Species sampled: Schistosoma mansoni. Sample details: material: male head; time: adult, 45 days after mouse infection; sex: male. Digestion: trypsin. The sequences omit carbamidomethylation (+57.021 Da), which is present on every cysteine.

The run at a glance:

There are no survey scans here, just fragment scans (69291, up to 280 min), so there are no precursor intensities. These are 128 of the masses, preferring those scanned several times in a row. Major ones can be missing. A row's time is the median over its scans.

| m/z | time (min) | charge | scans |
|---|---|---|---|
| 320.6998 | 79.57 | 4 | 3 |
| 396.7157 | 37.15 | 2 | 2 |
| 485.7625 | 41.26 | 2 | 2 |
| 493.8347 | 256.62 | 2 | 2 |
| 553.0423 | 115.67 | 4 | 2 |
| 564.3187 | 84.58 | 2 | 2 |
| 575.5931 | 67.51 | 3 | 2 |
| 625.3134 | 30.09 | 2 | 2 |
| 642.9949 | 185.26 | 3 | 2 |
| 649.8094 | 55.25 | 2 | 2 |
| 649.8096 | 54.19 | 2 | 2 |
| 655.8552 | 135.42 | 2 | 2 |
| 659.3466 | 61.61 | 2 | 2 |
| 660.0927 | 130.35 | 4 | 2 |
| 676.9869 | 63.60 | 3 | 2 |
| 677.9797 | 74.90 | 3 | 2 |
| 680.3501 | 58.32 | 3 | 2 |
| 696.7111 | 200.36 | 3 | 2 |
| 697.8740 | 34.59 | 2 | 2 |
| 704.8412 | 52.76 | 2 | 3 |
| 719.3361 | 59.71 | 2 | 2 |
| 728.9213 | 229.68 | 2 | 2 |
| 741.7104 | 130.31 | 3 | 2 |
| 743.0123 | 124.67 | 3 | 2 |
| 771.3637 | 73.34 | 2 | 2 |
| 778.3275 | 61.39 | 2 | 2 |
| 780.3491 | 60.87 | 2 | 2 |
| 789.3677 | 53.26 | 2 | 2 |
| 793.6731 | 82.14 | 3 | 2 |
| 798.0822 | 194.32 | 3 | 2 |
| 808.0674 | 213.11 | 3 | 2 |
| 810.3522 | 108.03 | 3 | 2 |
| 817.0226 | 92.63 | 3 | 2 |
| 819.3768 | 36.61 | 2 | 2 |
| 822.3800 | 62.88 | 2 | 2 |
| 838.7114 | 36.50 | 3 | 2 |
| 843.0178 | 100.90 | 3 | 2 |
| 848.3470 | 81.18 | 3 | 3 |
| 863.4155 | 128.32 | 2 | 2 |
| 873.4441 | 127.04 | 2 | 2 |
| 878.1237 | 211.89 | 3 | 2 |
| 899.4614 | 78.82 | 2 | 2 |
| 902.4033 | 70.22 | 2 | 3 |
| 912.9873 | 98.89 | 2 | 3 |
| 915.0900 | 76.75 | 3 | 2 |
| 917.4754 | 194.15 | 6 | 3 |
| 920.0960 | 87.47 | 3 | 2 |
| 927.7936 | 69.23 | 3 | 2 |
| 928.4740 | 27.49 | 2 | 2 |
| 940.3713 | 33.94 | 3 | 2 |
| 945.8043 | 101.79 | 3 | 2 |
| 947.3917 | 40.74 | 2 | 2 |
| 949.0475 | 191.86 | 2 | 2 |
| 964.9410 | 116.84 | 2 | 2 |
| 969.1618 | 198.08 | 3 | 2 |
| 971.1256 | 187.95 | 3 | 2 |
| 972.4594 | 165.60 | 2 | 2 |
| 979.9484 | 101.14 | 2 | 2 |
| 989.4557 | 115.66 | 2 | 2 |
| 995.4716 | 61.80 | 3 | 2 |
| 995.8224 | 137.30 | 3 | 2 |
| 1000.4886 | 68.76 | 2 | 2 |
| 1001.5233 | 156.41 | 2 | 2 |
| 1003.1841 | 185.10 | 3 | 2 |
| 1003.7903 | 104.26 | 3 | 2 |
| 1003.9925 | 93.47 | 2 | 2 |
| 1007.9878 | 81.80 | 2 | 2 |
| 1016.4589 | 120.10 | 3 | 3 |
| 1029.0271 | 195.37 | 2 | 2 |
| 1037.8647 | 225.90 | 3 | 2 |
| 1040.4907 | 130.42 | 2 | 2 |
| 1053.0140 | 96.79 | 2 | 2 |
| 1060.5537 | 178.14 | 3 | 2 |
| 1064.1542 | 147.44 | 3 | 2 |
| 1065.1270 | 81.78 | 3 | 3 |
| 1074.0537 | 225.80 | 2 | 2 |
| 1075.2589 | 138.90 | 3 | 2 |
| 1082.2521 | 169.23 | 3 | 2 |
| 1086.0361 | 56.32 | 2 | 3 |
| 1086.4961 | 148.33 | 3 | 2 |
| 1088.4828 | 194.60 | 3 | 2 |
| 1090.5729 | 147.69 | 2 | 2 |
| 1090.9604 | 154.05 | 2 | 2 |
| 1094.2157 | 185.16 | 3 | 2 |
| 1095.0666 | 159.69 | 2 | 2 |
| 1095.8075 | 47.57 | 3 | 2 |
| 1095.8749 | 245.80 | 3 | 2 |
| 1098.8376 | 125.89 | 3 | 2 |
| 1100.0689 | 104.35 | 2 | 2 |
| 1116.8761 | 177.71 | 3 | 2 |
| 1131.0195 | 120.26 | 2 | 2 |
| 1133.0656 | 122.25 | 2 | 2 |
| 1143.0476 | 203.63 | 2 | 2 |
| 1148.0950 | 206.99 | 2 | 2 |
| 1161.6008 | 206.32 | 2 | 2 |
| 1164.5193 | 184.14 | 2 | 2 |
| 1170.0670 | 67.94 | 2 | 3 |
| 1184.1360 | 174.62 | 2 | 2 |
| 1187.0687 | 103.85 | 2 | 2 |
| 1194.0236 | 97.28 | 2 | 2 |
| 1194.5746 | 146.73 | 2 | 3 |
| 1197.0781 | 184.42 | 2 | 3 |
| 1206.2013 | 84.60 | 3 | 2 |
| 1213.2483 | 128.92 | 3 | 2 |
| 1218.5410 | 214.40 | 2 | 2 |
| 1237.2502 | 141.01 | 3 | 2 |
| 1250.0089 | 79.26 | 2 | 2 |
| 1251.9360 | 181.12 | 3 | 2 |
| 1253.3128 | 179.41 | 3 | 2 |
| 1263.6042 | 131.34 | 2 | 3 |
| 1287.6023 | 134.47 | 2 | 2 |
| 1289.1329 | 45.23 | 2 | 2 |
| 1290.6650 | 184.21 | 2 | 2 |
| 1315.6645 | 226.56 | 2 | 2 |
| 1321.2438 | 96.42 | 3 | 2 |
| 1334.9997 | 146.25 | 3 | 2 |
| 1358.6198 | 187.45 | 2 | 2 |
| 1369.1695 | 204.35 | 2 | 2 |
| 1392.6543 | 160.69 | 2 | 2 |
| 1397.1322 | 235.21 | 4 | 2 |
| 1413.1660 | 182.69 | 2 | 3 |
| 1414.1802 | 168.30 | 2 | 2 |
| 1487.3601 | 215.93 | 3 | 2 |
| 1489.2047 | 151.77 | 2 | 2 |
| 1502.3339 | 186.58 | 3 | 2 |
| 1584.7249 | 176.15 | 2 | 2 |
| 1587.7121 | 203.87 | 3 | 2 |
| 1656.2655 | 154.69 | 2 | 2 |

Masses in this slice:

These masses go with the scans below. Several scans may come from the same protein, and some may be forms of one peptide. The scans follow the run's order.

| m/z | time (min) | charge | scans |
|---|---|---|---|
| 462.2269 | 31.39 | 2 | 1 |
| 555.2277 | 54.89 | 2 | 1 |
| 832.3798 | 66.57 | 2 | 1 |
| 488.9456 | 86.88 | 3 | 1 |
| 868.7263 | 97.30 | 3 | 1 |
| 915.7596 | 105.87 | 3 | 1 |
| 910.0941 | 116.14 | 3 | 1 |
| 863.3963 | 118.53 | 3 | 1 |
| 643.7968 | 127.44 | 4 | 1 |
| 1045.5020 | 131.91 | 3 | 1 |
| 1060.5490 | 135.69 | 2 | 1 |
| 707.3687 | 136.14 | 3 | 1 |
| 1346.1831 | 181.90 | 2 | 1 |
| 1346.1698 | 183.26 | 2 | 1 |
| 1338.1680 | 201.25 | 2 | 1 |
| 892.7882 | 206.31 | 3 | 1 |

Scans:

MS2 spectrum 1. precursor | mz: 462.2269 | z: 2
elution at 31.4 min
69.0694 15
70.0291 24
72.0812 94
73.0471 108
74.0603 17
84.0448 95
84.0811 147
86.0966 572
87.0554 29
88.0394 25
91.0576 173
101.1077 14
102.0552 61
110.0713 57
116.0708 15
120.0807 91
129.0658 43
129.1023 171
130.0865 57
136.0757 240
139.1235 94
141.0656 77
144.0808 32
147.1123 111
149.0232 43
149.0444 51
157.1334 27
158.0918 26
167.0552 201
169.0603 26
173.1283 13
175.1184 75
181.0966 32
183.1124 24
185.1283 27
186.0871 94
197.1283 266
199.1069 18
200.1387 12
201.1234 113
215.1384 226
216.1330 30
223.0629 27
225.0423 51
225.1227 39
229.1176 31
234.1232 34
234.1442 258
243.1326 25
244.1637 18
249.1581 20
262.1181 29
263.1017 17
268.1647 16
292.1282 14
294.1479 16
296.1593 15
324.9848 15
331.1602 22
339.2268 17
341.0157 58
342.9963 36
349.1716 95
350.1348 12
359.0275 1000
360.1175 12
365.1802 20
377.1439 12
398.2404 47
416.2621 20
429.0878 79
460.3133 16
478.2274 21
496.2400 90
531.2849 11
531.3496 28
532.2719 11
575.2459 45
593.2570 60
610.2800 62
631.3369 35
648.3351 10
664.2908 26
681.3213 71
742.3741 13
Annotated peaks: 147.1123 is y1 +K | 234.1442 is y2 +S | 349.1716 is y3 +D | 496.2400 is y4 +F | 610.2800 is y5 +N | 681.3213 is y6 +A | 243.1326 is b2 +EL | 129.1023 is y1-H2O | 130.0865 is y1-NH3 | 216.1330 is y2-H2O | 331.1602 is y3-H2O | 478.2274 is y4-H2O | 593.2570 is y5-NH3 | 664.2908 is y6-NH3 | 225.1227 is b2-H2O | 296.1593 is b3-H2O | 102.0552 is a1 | 215.1384 is a2 | 350.1348 is FDS internal | 377.1439 is NFD internal | 84.0448 is immonium E-H2O | 84.0811 is immonium K-NH3 | 86.0966 is immonium L/I | 87.0554 is immonium N | 88.0394 is immonium D | 101.1077 is immonium K | 120.0807 is immonium F
Likeliest peptide: ELANFDSK
Posterior probability: 99%
Source protein: Paramyosin (A0A3Q0KIL4)

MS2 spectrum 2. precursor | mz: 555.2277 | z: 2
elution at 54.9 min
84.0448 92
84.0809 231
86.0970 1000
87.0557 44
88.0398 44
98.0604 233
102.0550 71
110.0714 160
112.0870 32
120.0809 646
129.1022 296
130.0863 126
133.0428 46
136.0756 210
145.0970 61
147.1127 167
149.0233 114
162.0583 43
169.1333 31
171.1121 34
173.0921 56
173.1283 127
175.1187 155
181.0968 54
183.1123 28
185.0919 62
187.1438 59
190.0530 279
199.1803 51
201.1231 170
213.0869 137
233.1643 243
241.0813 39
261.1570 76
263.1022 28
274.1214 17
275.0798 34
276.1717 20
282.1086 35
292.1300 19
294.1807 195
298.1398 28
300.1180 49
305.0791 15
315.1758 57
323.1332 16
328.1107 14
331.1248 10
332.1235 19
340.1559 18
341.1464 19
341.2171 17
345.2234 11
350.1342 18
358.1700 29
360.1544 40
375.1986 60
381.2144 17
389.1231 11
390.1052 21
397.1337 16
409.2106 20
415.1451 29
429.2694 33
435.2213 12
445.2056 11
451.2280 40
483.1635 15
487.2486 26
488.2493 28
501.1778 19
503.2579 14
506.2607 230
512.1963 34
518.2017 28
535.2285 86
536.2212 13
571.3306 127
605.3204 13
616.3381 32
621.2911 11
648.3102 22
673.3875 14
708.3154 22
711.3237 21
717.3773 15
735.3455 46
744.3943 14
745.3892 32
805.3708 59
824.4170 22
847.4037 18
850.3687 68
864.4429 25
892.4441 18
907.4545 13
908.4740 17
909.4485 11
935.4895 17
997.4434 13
Annotated peaks: 147.1127 is y1 +K | 294.1807 is y2 +F | 409.2106 is y3 +D | 506.2607 is y4 +P | 621.2911 is y5 +D | 708.3154 is y6 +S | 805.3708 is y7 +P | 190.0530 is b1 +[Acetyl]-M[Oxidation] | 305.0791 is b2 +D | 129.1022 is y1-H2O | 130.0863 is y1-NH3 | 276.1717 is y2-H2O | 488.2493 is y4-H2O | 241.0813 is b2-CH4SO | 162.0583 is a1 | 282.1086 is DPS-H2O internal | 300.1180 is DPS internal | 328.1107 is DPD internal | 360.1544 is PDF internal | 415.1451 is DPSD internal | 512.1963 is PSDPD internal | 84.0809 is immonium K-NH3 | 88.0398 is immonium D | 120.0809 is immonium F
Likeliest peptide: [Acetyl]-M[Oxidation]DPSDPDFK
Posterior probability: 99%
Source protein: Paramyosin (A0A3Q0KIL4)
Probably co-isolated: LFDSICNNK (2+, m/z 555.77): 261.1570 is b2 | 375.1986 is y3 | 535.2285 is y4 | 648.3102 is y5 | 735.3455 is y6 | 850.3687 is y7 | 997.4434 is y8

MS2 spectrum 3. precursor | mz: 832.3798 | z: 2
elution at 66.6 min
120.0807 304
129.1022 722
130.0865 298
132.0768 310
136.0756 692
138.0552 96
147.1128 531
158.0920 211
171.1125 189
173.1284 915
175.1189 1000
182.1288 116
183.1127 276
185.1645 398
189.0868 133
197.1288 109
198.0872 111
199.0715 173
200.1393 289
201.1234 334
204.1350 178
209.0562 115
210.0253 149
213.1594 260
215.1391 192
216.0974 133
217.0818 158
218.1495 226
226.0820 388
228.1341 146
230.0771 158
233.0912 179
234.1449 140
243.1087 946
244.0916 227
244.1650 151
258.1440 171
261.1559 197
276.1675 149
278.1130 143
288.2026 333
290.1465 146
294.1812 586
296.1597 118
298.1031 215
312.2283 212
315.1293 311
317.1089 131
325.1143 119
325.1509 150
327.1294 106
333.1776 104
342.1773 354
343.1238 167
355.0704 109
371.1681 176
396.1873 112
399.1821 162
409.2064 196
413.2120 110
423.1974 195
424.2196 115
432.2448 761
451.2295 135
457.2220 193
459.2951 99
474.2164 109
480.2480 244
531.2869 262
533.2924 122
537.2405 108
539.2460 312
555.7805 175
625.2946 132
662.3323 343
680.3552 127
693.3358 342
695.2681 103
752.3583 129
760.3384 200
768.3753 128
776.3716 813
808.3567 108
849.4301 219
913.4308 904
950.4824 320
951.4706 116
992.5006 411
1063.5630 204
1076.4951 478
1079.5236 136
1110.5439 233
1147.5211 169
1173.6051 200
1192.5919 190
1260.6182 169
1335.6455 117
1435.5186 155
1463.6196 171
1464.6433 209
Annotated peaks: 175.1189 is y1 +R | 290.1465 is y2 +D | 531.2869 is y4 +LQ | 662.3323 is y5 +M | 776.3716 is y6 +N | 913.4308 is y7 +H | 457.2220 is y7^2 | 1076.4951 is y8 +Y | 1147.5211 is y9 +A | 1463.6196 is y12 +SDN | 201.1234 is b2 +SI | 158.0920 is y1-NH3 | 183.1127 is b2-H2O | 173.1284 is a2 | 317.1089 is SDN internal | 136.0756 is immonium Y
Likeliest peptide: SISDNAYHNMLQDR
Posterior probability: 99%
Source protein: Paramyosin (A0A3Q0KIL4)

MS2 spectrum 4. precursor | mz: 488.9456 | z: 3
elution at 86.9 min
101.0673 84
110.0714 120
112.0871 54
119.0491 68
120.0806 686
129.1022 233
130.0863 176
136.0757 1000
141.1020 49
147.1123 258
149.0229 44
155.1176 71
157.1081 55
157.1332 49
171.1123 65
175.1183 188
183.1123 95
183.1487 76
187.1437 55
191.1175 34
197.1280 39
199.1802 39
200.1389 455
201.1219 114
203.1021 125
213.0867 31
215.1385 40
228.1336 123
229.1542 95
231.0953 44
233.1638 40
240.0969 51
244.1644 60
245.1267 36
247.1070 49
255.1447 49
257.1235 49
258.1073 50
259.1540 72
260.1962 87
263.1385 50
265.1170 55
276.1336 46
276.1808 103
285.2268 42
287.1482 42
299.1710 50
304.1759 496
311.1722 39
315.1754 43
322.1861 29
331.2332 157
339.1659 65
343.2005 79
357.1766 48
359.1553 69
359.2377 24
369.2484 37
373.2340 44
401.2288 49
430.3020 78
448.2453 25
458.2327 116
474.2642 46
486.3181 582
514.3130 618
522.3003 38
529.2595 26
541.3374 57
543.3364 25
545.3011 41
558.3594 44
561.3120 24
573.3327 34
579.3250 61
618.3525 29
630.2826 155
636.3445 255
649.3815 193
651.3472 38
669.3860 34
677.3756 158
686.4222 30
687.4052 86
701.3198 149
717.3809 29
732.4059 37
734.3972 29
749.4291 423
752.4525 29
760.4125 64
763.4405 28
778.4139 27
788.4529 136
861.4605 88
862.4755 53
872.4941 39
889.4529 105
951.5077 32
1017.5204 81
Annotated peaks: 147.1123 is y1 +K | 260.1962 is y2 +L | 331.2332 is y3 +A | 430.3020 is y4 +V | 558.3594 is y5 +Q | 687.4052 is y6 +E | 788.4529 is y7 +T | 951.5077 is y8 +Y | 304.1759 is b2 +RF | 401.2288 is b3 +P | 514.3130 is b4 +I | 677.3756 is b5 +Y | 129.1022 is y1-H2O | 130.0863 is y1-NH3 | 541.3374 is y5-NH3 | 669.3860 is y6-H2O | 287.1482 is b2-NH3 | 760.4125 is b6-H2O | 889.4529 is b7-H2O | 1017.5204 is b8-H2O | 651.3472 is b11-NH3^2 | 276.1808 is a2 | 373.2340 is a3 | 486.3181 is a4 | 649.3815 is a5 | 171.1123 is VA internal | 200.1389 is QV-CO internal | 203.1021 is TE-CO internal | 213.0867 is TE-H2O internal | 228.1336 is QV internal | 231.0953 is TE internal | 240.0969 is EQ-H2O internal | 245.1267 is FP internal | 247.1070 is YT-H2O internal | 258.1073 is EQ internal | 265.1170 is YT internal | 299.1710 is QVA internal | 339.1659 is EQV-H2O internal | 357.1766 is EQV internal | 359.1553 is TEQ internal | 112.0871 is immonium R-NH3 | 120.0806 is immonium F | 136.0757 is immonium Y
Likeliest peptide: RFPIYTEQVALK
Posterior probability: 99%
Source protein: Paramyosin (A0A3Q0KIL4)

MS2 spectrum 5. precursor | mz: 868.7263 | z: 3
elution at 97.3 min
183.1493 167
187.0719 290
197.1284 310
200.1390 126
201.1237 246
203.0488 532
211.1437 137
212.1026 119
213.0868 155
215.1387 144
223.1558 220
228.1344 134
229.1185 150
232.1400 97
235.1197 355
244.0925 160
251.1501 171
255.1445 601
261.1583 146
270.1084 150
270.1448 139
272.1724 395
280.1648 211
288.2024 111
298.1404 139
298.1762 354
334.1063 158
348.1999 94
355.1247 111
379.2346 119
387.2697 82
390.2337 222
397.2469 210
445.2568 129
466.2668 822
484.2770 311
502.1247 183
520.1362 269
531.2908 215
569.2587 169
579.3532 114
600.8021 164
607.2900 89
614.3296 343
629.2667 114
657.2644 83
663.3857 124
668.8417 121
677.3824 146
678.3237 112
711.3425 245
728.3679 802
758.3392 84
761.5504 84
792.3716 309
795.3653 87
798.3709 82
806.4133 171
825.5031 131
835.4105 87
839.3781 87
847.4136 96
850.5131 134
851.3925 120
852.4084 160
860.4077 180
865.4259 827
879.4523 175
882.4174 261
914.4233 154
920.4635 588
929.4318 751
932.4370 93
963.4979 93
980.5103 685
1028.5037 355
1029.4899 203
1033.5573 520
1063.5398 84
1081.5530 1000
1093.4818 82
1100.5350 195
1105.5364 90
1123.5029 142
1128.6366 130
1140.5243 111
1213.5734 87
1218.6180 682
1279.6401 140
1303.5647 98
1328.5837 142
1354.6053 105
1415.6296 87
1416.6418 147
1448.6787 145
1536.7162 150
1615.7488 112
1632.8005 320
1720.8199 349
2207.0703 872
Annotated peaks: 531.2908 is y4 | 678.3237 is y5 +M[Oxidation] | 792.3716 is y6 +N | 929.4318 is y7 +H | 187.0719 is b2 +GE | 334.1063 is b3 +M[Oxidation] | 614.3296 is y5-CH4SO | 728.3679 is y6-CH4SO | 865.4259 is y7-CH4SO | 1213.5734 is y10-CH4SO | 1415.6296 is y12-CH4SO | 1615.7488 is y14-CH4SO | 2207.0703 is y19-CH4SO | 270.1084 is b3-CH4SO | 1448.6787 is b14-CH4SO | 1416.6418 is y12-CH4SO isotope
Likeliest peptide: GEM[Oxidation]PPHIFSISDNAYHNM[Oxidation]LQDR
Posterior probability: 90%
Source protein: Paramyosin (A0A3Q0KIL4)

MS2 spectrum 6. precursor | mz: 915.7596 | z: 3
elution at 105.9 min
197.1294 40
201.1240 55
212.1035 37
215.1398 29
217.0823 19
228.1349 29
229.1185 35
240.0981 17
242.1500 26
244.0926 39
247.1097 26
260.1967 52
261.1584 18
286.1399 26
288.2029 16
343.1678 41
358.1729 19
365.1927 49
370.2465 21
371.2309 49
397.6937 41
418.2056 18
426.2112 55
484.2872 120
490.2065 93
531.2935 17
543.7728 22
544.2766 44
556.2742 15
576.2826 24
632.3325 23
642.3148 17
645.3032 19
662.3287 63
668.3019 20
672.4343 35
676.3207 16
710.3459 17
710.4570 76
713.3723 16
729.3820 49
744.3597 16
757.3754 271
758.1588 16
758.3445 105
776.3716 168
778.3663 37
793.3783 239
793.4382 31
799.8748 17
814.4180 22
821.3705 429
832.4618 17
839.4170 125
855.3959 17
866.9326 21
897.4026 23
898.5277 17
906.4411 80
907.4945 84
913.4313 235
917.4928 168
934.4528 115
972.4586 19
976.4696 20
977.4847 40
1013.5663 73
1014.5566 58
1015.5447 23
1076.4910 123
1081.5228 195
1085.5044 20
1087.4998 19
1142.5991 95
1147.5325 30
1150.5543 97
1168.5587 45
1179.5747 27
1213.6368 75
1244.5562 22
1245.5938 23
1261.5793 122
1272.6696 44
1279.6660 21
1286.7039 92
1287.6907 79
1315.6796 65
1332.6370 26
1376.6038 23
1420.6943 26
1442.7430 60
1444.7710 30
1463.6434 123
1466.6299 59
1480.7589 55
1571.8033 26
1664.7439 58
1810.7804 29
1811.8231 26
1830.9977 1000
Annotated peaks: 418.2056 is y3 +QDR | 531.2935 is y4 +L | 662.3287 is y5 +M | 776.3716 is y6 +N | 913.4313 is y7 +H | 1076.4910 is y8 +Y | 1147.5325 is y9 +A | 1261.5793 is y10 +N | 1376.6038 is y11 +D | 1463.6434 is y12 +S | 343.1678 is b3 +RGE | 490.2065 is b4 +M[Oxidation] | 821.3705 is b7 +PPH | 934.4528 is b8 +I | 1081.5228 is b9 +F | 1168.5587 is b10 +S | 645.3032 is y5-NH3 | 1244.5562 is y10-NH3 | 897.4026 is y15-NH3^2 | 426.2112 is b4-CH4SO | 757.3754 is b7-CH4SO | 1150.5543 is b10-H2O | 676.3207 is b12-NH3^2 | 793.3783 is a7
Likeliest peptide: RGEM[Oxidation]PPHIFSISDNAYHNMLQDR picked at isotope +1
Posterior probability: 99%
Source protein: Paramyosin (A0A3Q0KIL4)

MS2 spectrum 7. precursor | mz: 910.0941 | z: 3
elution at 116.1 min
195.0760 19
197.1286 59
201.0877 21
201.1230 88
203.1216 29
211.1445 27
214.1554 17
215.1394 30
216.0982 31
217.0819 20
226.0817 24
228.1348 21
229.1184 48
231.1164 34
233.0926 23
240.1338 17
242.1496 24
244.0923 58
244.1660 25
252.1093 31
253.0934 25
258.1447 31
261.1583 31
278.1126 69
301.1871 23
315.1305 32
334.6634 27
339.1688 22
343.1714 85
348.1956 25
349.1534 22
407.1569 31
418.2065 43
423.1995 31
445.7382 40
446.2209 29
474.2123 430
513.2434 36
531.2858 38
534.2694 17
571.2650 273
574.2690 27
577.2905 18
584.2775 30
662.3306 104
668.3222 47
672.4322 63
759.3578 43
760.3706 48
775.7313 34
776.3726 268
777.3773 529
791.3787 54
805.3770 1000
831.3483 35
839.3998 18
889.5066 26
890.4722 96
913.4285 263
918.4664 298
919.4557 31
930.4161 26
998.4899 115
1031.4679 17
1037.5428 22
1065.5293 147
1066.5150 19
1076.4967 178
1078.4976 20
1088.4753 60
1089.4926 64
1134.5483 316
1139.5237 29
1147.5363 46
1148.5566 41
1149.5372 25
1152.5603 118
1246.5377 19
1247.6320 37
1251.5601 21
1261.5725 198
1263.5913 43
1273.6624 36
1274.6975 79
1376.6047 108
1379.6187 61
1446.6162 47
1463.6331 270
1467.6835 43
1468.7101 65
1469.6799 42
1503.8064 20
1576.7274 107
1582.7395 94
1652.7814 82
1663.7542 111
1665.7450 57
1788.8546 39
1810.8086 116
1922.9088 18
Against scan 3, the neutral mass is about 1064.52 Da heavier. The peaks in common include that scan's y4, y5, y6, y7, y8, y9 and y12.
Annotated peaks: 418.2065 is y3 +QDR | 531.2858 is y4 +L | 662.3306 is y5 +M | 776.3726 is y6 +N | 913.4285 is y7 +H | 1076.4967 is y8 +Y | 1147.5363 is y9 +A | 574.2690 is y9^2 | 1261.5725 is y10 +N | 1376.6047 is y11 +D | 1463.6331 is y12 +S | 1576.7274 is y13 +I | 1663.7542 is y14 +S | 1810.8086 is y15 +F | 343.1714 is b3 +RGE | 474.2123 is b4 +M | 571.2650 is b5 +P | 668.3222 is b6 +P | 334.6634 is b6^2 | 805.3770 is b7 +H | 918.4664 is b8 +I | 1065.5293 is b9 +F | 1152.5603 is b10 +S | 1467.6835 is b13 +ISD | 791.3787 is b14^2 +N | 1652.7814 is b15 +A | 759.3578 is y6-NH3 | 1446.6162 is y12-NH3 | 1134.5483 is b10-H2O | 1247.6320 is b11-H2O | 446.2209 is a4 | 777.3773 is a7 | 890.4722 is a8 | 201.1230 is SI internal | 214.1554 is LQ-CO internal | 216.0982 is QD-CO internal | 242.1496 is LQ internal | 244.0923 is QD internal | 252.1093 is HN internal | 261.1583 is IF internal | 349.1534 is NAY internal
Likeliest peptide: RGEMPPHIFSISDNAYHNMLQDR
Posterior probability: 99%
Source protein: Paramyosin (A0A3Q0KIL4)

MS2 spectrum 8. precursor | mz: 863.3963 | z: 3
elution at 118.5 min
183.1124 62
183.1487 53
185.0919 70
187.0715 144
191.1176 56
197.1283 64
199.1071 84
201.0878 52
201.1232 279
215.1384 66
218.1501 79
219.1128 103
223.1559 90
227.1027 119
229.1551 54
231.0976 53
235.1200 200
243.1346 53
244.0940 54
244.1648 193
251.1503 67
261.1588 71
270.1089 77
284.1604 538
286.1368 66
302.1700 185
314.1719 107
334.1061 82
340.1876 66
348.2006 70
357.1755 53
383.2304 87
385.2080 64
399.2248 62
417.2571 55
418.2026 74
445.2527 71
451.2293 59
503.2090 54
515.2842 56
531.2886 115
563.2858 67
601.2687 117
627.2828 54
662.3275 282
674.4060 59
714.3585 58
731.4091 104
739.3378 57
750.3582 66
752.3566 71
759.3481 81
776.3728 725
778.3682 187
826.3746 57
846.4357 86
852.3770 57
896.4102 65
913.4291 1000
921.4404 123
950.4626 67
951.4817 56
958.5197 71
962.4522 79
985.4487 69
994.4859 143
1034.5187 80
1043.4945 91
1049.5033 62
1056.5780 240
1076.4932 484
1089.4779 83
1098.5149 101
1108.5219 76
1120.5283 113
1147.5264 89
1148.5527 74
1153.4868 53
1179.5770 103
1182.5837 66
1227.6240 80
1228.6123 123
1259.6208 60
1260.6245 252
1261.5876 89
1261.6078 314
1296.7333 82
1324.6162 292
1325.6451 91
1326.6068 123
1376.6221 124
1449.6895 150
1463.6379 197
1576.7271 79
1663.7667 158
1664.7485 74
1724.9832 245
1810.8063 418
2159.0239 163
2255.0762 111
Compared with scan 5, the neutral mass is about 15.99 Da lighter. Recurring here: scan 5's b2, b3 and y4. Shifted by that mass: scan 5's y5 to 662.3275, y6 to 776.3728, y7 to 913.4291.
Annotated peaks: 418.2026 is y3 +QDR | 531.2886 is y4 +L | 662.3275 is y5 +M | 776.3728 is y6 +N | 913.4291 is y7 +H | 1076.4932 is y8 +Y | 1147.5264 is y9 +A | 1261.5876 is y10 +N | 1376.6221 is y11 +D | 1463.6379 is y12 +S | 1576.7271 is y13 +I | 1663.7667 is y14 +S | 1810.8063 is y15 +F | 962.4522 is y16^2 +I | 2255.0762 is y19 +PPH | 752.3566 is y19^3 | 187.0715 is b2 +GE | 334.1061 is b3 +M[Oxidation] | 778.3682 is b7 | 759.3481 is y6-NH3 | 896.4102 is y7-NH3 | 270.1089 is b3-CH4SO | 601.2687 is b6-CH4SO | 714.3585 is b7-CH4SO | 750.3582 is a7 | 348.2006 is PHI internal | 357.1755 is LQD internal | 445.2527 is PPHI internal
Likeliest peptide: GEM[Oxidation]PPHIFSISDNAYHNMLQDR
Posterior probability: 99%
Source protein: Paramyosin (A0A3Q0KIL4)

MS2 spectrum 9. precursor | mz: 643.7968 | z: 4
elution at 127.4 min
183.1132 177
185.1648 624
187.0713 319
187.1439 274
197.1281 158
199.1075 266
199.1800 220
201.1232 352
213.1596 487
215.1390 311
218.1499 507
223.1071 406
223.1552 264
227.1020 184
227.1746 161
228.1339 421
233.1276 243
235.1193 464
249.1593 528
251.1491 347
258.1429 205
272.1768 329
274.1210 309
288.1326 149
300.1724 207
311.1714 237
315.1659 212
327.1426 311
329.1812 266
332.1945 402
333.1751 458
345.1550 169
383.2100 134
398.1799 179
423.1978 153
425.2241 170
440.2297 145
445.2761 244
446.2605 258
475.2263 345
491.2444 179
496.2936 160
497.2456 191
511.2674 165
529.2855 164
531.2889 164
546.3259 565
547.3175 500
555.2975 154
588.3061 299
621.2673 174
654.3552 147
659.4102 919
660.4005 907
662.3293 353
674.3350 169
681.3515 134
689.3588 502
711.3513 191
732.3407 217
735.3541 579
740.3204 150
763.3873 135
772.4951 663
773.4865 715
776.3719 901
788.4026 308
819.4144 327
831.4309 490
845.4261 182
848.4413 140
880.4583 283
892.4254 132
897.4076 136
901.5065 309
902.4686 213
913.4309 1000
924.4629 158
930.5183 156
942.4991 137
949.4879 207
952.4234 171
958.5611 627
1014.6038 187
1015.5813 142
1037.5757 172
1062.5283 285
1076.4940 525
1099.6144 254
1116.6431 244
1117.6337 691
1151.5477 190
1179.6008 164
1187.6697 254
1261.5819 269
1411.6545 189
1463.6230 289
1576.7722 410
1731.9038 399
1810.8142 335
Against scan 8, this peptide measures about 16.01 Da lighter. Recurring here: that scan's y4, y5, y6, y7, y8, y10, y12 and y15.
Annotated peaks: 531.2889 is y4 | 662.3293 is y5 +M | 776.3719 is y6 +N | 913.4309 is y7 +H | 1076.4940 is y8 +Y | 1261.5819 is y10 +NA | 1463.6230 is y12 +SD | 1810.8142 is y15 +FSI | 187.0713 is b2 +GE | 897.4076 is y15-NH3^2
Likeliest peptide: GEMPPHIFSISDNAYHNMLQDR
Posterior probability: 90%
Source protein: Paramyosin (A0A3Q0KIL4)
Probably co-isolated: VAGTWILTINAK (2+, m/z 643.88): 218.1499 is y2 | 228.1339 is b3 | 329.1812 is b4 | 332.1945 is y3 | 445.2761 is y4 | 546.3259 is y5 | 659.4102 is y6 | 772.4951 is y7 | 1116.6431 is y10

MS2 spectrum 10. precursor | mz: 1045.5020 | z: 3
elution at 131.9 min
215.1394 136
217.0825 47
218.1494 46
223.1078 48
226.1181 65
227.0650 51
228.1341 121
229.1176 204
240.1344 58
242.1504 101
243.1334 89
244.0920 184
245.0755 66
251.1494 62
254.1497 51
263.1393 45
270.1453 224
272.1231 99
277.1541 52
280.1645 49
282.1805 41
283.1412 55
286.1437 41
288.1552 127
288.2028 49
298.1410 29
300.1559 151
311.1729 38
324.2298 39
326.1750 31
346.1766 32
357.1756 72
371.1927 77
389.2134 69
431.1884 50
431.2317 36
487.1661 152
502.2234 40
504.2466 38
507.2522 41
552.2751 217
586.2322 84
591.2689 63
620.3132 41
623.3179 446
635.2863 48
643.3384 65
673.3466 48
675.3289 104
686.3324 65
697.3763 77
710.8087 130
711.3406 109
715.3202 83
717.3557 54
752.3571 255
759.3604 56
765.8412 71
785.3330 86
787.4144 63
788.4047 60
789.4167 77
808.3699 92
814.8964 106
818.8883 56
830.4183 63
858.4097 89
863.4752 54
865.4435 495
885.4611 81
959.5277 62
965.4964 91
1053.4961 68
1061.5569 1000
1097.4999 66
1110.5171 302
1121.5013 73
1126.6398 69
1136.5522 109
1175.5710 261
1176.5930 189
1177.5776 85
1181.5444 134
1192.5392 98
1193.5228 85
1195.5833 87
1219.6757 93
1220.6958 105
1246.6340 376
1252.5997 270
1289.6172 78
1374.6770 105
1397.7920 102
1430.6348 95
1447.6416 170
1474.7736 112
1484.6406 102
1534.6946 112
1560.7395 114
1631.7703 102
Annotated peaks: 218.1494 is y2 +AK | 389.2134 is y4 +GN | 552.2751 is y5 +Y | 623.3179 is y6 +A | 752.3571 is y7 +E | 865.4435 is y8 +L | 1061.5569 is y10 +PV | 1246.6340 is y12 +AN | 1374.6770 is y13 +Q | 245.0755 is b2 +ED | 710.8087 is b13^2 | 227.0650 is b2-H2O | 765.8412 is b14-H2O^2 | 217.0825 is a2 | 283.1412 is ANP internal | 311.1729 is NPV internal | 357.1756 is DQI internal
Likeliest peptide: EDDDSSKKGTLEDQIVQANPVLEAYGNAK
Posterior probability: 90%
Source protein: Paramyosin (A0A3Q0KIL4)

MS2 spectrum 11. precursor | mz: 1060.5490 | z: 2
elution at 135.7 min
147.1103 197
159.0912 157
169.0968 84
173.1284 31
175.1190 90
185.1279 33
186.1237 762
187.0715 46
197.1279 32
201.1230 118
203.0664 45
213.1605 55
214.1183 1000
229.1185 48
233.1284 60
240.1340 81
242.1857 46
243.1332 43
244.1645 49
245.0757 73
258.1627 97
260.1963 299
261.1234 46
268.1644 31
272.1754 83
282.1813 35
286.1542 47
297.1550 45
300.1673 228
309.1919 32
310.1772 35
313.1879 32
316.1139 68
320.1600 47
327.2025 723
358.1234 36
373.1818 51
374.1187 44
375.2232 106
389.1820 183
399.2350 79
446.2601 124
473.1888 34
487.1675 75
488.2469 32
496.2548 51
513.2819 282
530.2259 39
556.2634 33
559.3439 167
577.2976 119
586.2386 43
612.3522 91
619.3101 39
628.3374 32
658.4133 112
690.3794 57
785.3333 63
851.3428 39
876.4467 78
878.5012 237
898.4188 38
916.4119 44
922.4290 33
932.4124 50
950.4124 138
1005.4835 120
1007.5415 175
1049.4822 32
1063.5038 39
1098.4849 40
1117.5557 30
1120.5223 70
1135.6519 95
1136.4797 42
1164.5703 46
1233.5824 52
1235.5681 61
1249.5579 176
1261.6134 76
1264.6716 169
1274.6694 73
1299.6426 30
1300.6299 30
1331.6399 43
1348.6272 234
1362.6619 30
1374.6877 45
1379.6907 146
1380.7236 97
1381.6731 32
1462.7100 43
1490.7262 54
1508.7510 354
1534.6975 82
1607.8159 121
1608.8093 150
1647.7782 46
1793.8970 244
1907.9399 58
Annotated peaks: 147.1103 is y1 +K | 260.1963 is y2 +I | 375.2232 is y3 +D | 446.2601 is y4 +A | 559.3439 is y5 +L | 658.4133 is y6 +V | 878.5012 is y8 +GY | 1007.5415 is y9 +E | 1264.6716 is y11 +EK | 1379.6907 is y12 +D | 1508.7510 is y13 +E | 1607.8159 is y14 +V | 1793.8970 is y15 +W | 214.1183 is b2 +NV | 327.2025 is b3 +I | 513.2819 is b4 +W | 612.3522 is b5 +V | 242.1857 is y2-H2O | 1362.6619 is y12-NH3 | 1490.7262 is y13-H2O | 309.1919 is b3-H2O | 310.1772 is b3-NH3 | 496.2548 is b4-NH3 | 922.4290 is b16-NH3^2 | 186.1237 is a2 | 185.1279 is LA internal | 187.0715 is EG internal | 201.1230 is VE-CO internal | 213.1605 is VI internal | 229.1185 is VE internal | 245.0757 is ED internal | 286.1542 is WV internal | 320.1600 is GYV internal | 374.1187 is EDE internal | 473.1888 is VEDE internal | 530.2259 is WVED internal | 159.0912 is immonium W | 1608.8093 is y14 isotope
Likeliest peptide: NVIWVEDEKEGYVLADIK
Posterior probability: 99%
Source protein: Paramyosin (A0A3Q0KIL4)

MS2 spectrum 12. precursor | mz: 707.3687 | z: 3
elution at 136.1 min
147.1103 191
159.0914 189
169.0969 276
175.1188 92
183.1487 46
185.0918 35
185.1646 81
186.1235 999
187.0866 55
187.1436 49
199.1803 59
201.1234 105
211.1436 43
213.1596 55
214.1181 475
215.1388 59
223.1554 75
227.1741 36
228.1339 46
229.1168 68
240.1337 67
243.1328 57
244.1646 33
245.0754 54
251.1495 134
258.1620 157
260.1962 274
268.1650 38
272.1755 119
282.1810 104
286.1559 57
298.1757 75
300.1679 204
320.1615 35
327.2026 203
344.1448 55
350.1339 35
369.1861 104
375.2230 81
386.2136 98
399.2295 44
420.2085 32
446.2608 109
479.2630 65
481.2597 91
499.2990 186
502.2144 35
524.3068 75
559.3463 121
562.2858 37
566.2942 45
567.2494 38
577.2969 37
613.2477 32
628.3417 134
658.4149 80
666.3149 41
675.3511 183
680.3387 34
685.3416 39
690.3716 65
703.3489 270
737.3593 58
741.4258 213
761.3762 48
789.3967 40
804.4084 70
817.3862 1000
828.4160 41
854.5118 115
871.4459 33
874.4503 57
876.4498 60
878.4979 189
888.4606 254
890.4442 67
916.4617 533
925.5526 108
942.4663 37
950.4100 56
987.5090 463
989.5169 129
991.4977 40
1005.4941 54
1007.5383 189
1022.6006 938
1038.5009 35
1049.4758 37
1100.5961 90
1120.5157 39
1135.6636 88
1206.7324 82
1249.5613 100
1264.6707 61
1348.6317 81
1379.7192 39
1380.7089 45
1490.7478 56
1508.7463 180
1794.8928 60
The same neutral mass as scan 11, in a different charge state and at about the same time. Shared peaks include scan 11's y3, y4, y5, y6, y8, y9, y11 and y13.
Annotated peaks: 147.1103 is y1 +K | 260.1962 is y2 +I | 375.2230 is y3 +D | 446.2608 is y4 +A | 559.3463 is y5 +L | 658.4149 is y6 +V | 878.4979 is y8 +GY | 1007.5383 is y9 +E | 1264.6707 is y11 +EK | 1508.7463 is y13 +ED | 804.4084 is y14^2 +V | 214.1181 is b2 +NV | 327.2026 is b3 +I | 1490.7478 is y13-H2O | 186.1235 is a2 | 320.1615 is GYV internal | 344.1448 is VED internal | 350.1339 is EGY internal | 502.2144 is EDEK internal | 159.0914 is immonium W
Likeliest peptide: NVIWVEDEKEGYVLADIK
Posterior probability: 99%
Source protein: Paramyosin (A0A3Q0KIL4)

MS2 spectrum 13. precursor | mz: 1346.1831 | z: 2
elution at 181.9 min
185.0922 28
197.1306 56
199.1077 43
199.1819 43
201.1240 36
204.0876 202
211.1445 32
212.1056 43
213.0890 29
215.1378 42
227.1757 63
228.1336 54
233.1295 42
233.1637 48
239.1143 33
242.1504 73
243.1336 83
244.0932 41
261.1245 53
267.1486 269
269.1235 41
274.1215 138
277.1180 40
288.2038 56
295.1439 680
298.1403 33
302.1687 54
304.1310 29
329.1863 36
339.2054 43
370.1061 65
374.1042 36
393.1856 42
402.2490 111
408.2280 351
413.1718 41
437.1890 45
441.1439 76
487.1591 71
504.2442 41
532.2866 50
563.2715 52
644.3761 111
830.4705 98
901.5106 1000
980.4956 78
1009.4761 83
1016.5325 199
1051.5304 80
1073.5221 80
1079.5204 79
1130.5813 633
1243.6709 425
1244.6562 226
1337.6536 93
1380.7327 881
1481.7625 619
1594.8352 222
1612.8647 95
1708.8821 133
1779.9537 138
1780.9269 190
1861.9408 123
Annotated peaks: 288.2038 is y2 +LR | 402.2490 is y3 +N | 644.3761 is y5 +LE | 830.4705 is y7 +SV | 901.5106 is y8 +A | 1016.5325 is y9 +D | 1130.5813 is y10 +N | 1243.6709 is y11 +L | 1380.7327 is y12 +H | 1481.7625 is y13 +T | 1594.8352 is y14 +L | 1708.8821 is y15 +N | 1779.9537 is y16 +A | 295.1439 is b2 +FF | 408.2280 is b3 +L | 267.1486 is a2 | 1337.6536 is precursor-NH3^2 | 197.1306 is LT-H2O internal | 199.1819 is LI-CO internal | 215.1378 is LT internal | 227.1757 is LI internal | 228.1336 is NL internal | 239.1143 is TH internal | 243.1336 is IE internal | 244.0932 is EN internal
Likeliest peptide: FFLIEDM[Oxidation]ANLTHLNDASVLENLR
Posterior probability: 90%
Source protein: Paramyosin (A0A3Q0KIL4)

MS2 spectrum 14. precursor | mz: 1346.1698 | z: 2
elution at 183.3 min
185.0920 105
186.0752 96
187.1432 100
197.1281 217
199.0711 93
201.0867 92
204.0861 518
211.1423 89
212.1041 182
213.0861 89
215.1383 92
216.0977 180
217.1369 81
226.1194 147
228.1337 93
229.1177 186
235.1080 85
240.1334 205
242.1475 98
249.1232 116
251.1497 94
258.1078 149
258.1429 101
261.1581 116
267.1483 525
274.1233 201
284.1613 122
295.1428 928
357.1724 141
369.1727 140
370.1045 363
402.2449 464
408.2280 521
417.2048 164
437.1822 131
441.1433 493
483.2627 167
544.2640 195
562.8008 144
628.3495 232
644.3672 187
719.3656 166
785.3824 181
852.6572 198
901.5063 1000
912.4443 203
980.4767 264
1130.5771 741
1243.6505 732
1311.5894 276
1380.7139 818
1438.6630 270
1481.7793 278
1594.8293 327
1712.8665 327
Same precursor as scan 13. The peaks in common include that scan's y3, y5, y8, y10, y11, y12, y13 and y14.
Annotated peaks: 402.2449 is y3 +NLR | 644.3672 is y5 +LE | 901.5063 is y8 +ASV | 1130.5771 is y10 +ND | 1243.6505 is y11 +L | 1380.7139 is y12 +H | 1481.7793 is y13 +T | 1594.8293 is y14 +L | 295.1428 is b2 +FF | 408.2280 is b3 +L | 267.1483 is a2 | 187.1432 is LT-CO internal | 197.1281 is LT-H2O internal | 215.1383 is LT internal | 228.1337 is NL internal | 240.1334 is ASV-H2O internal | 251.1497 is HL internal | 258.1429 is ASV internal | 261.1581 is FL internal | 357.1724 is LEN internal
Likeliest peptide: FFLIEDM[Oxidation]ANLTHLNDASVLENLR
Posterior probability: 90%
Source protein: Paramyosin (A0A3Q0KIL4)

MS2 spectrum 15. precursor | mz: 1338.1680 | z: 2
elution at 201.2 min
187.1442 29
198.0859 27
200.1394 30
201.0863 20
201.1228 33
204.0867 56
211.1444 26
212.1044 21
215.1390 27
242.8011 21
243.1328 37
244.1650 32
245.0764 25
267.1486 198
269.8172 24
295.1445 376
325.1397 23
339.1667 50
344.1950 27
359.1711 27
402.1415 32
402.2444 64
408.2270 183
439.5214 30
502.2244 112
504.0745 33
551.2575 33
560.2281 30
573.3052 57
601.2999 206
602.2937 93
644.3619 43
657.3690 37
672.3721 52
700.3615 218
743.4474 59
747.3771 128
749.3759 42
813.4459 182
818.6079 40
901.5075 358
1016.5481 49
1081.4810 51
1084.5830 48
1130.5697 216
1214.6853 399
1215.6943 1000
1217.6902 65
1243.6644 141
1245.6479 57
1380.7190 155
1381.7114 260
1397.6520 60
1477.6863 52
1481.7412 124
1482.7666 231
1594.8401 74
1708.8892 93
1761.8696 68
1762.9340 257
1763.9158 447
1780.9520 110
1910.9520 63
Against scan 14, the neutral mass is about 16.00 Da lighter. Recurring here: scan 14's b3, y3, y5, y8, y10, y11, y12 and y14.
Annotated peaks: 402.2444 is y3 +NLR | 644.3619 is y5 +LE | 743.4474 is y6 +V | 901.5075 is y8 +AS | 1016.5481 is y9 +D | 1130.5697 is y10 +N | 1243.6644 is y11 +L | 1380.7190 is y12 +H | 1481.7412 is y13 +T | 1594.8401 is y14 +L | 1708.8892 is y15 +N | 1910.9520 is y17 +MA | 295.1445 is b2 +FF | 408.2270 is b3 +L | 1081.4810 is b9 | 813.4459 is y7-NH3 | 1762.9340 is y16-NH3 | 747.3771 is b6-H2O | 267.1486 is a2 | 1381.7114 is y12 isotope
Likeliest peptide: FFLIEDMANLTHLNDASVLENLR
Posterior probability: 90%
Source protein: Paramyosin (A0A3Q0KIL4)

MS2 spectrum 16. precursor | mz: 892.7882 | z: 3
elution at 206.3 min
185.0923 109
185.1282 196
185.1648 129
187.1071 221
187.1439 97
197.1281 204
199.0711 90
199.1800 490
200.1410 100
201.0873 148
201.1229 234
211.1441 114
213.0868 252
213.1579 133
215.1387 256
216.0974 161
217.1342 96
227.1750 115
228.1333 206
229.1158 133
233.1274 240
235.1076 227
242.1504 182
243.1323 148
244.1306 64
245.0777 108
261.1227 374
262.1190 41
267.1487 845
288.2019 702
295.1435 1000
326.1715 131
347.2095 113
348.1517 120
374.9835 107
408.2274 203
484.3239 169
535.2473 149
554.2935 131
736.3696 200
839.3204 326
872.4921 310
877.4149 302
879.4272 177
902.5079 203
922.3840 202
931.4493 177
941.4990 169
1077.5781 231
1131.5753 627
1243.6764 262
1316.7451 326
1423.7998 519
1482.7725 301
Relative to scan 15, this peptide measures about 1.02 Da heavier. The peaks in common include scan 15's b2 and b3. Shifted by that mass: that scan's y8 to 902.5079, y10 to 1131.5753, y13 to 1482.7725.
Annotated peaks: 288.2019 is y2 +LR | 902.5079 is y8 | 1131.5753 is y10 +ND | 1482.7725 is y13 +THL | 295.1435 is b2 +FF | 408.2274 is b3 +L | 879.4272 is b15-NH3^2 | 267.1487 is a2
Likeliest peptide: FFLIEDMANLTHLNDASVLEN[Deamidated]LR
Posterior probability: 60%
Alternatives: none of these (prob. 40%)
Source protein: Paramyosin (A0A3Q0KIL4), if the peptide is right

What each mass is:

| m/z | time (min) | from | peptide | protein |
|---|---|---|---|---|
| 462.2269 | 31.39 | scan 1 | ELANFDSK | Paramyosin (A0A3Q0KIL4) |
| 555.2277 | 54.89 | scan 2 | [Acetyl]-M[Oxidation]DPSDPDFK | Paramyosin (A0A3Q0KIL4) |
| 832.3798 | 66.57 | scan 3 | SISDNAYHNMLQDR | Paramyosin (A0A3Q0KIL4) |
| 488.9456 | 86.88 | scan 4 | RFPIYTEQVALK | Paramyosin (A0A3Q0KIL4) |
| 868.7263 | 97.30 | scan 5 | GEM[Oxidation]PPHIFSISDNAYHNM[Oxidation]LQDR | Paramyosin (A0A3Q0KIL4) |
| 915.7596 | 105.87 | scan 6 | RGEM[Oxidation]PPHIFSISDNAYHNMLQDR picked at isotope +1 | Paramyosin (A0A3Q0KIL4) |
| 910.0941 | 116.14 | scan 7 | RGEMPPHIFSISDNAYHNMLQDR | Paramyosin (A0A3Q0KIL4) |
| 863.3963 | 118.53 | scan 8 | GEM[Oxidation]PPHIFSISDNAYHNMLQDR | Paramyosin (A0A3Q0KIL4) |
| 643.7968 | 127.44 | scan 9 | GEMPPHIFSISDNAYHNMLQDR | Paramyosin (A0A3Q0KIL4) |
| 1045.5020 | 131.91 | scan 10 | EDDDSSKKGTLEDQIVQANPVLEAYGNAK | Paramyosin (A0A3Q0KIL4) |
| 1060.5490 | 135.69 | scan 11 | NVIWVEDEKEGYVLADIK | Paramyosin (A0A3Q0KIL4) |
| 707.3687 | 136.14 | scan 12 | NVIWVEDEKEGYVLADIK | Paramyosin (A0A3Q0KIL4) |
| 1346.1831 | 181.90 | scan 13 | FFLIEDM[Oxidation]ANLTHLNDASVLENLR | Paramyosin (A0A3Q0KIL4) |
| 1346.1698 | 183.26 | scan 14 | FFLIEDM[Oxidation]ANLTHLNDASVLENLR | Paramyosin (A0A3Q0KIL4) |
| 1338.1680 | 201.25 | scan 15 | FFLIEDMANLTHLNDASVLENLR | Paramyosin (A0A3Q0KIL4) |
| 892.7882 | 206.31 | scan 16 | FFLIEDMANLTHLNDASVLEN[Deamidated]LR (uncertain) | Paramyosin (A0A3Q0KIL4), if the peptide is right |

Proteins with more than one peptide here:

- Scans 1, 2, 3, 4, 5, 6, 7, 8, 9, 10, 11, 12, 13, 14 and 15: 9 peptides of Paramyosin (A0A3Q0KIL4). These scans cover residues 1-9, 21-46, 78-100, 124-135, 141-163 and 199-227 of its 1946 residues. Scan 16 may belong here too.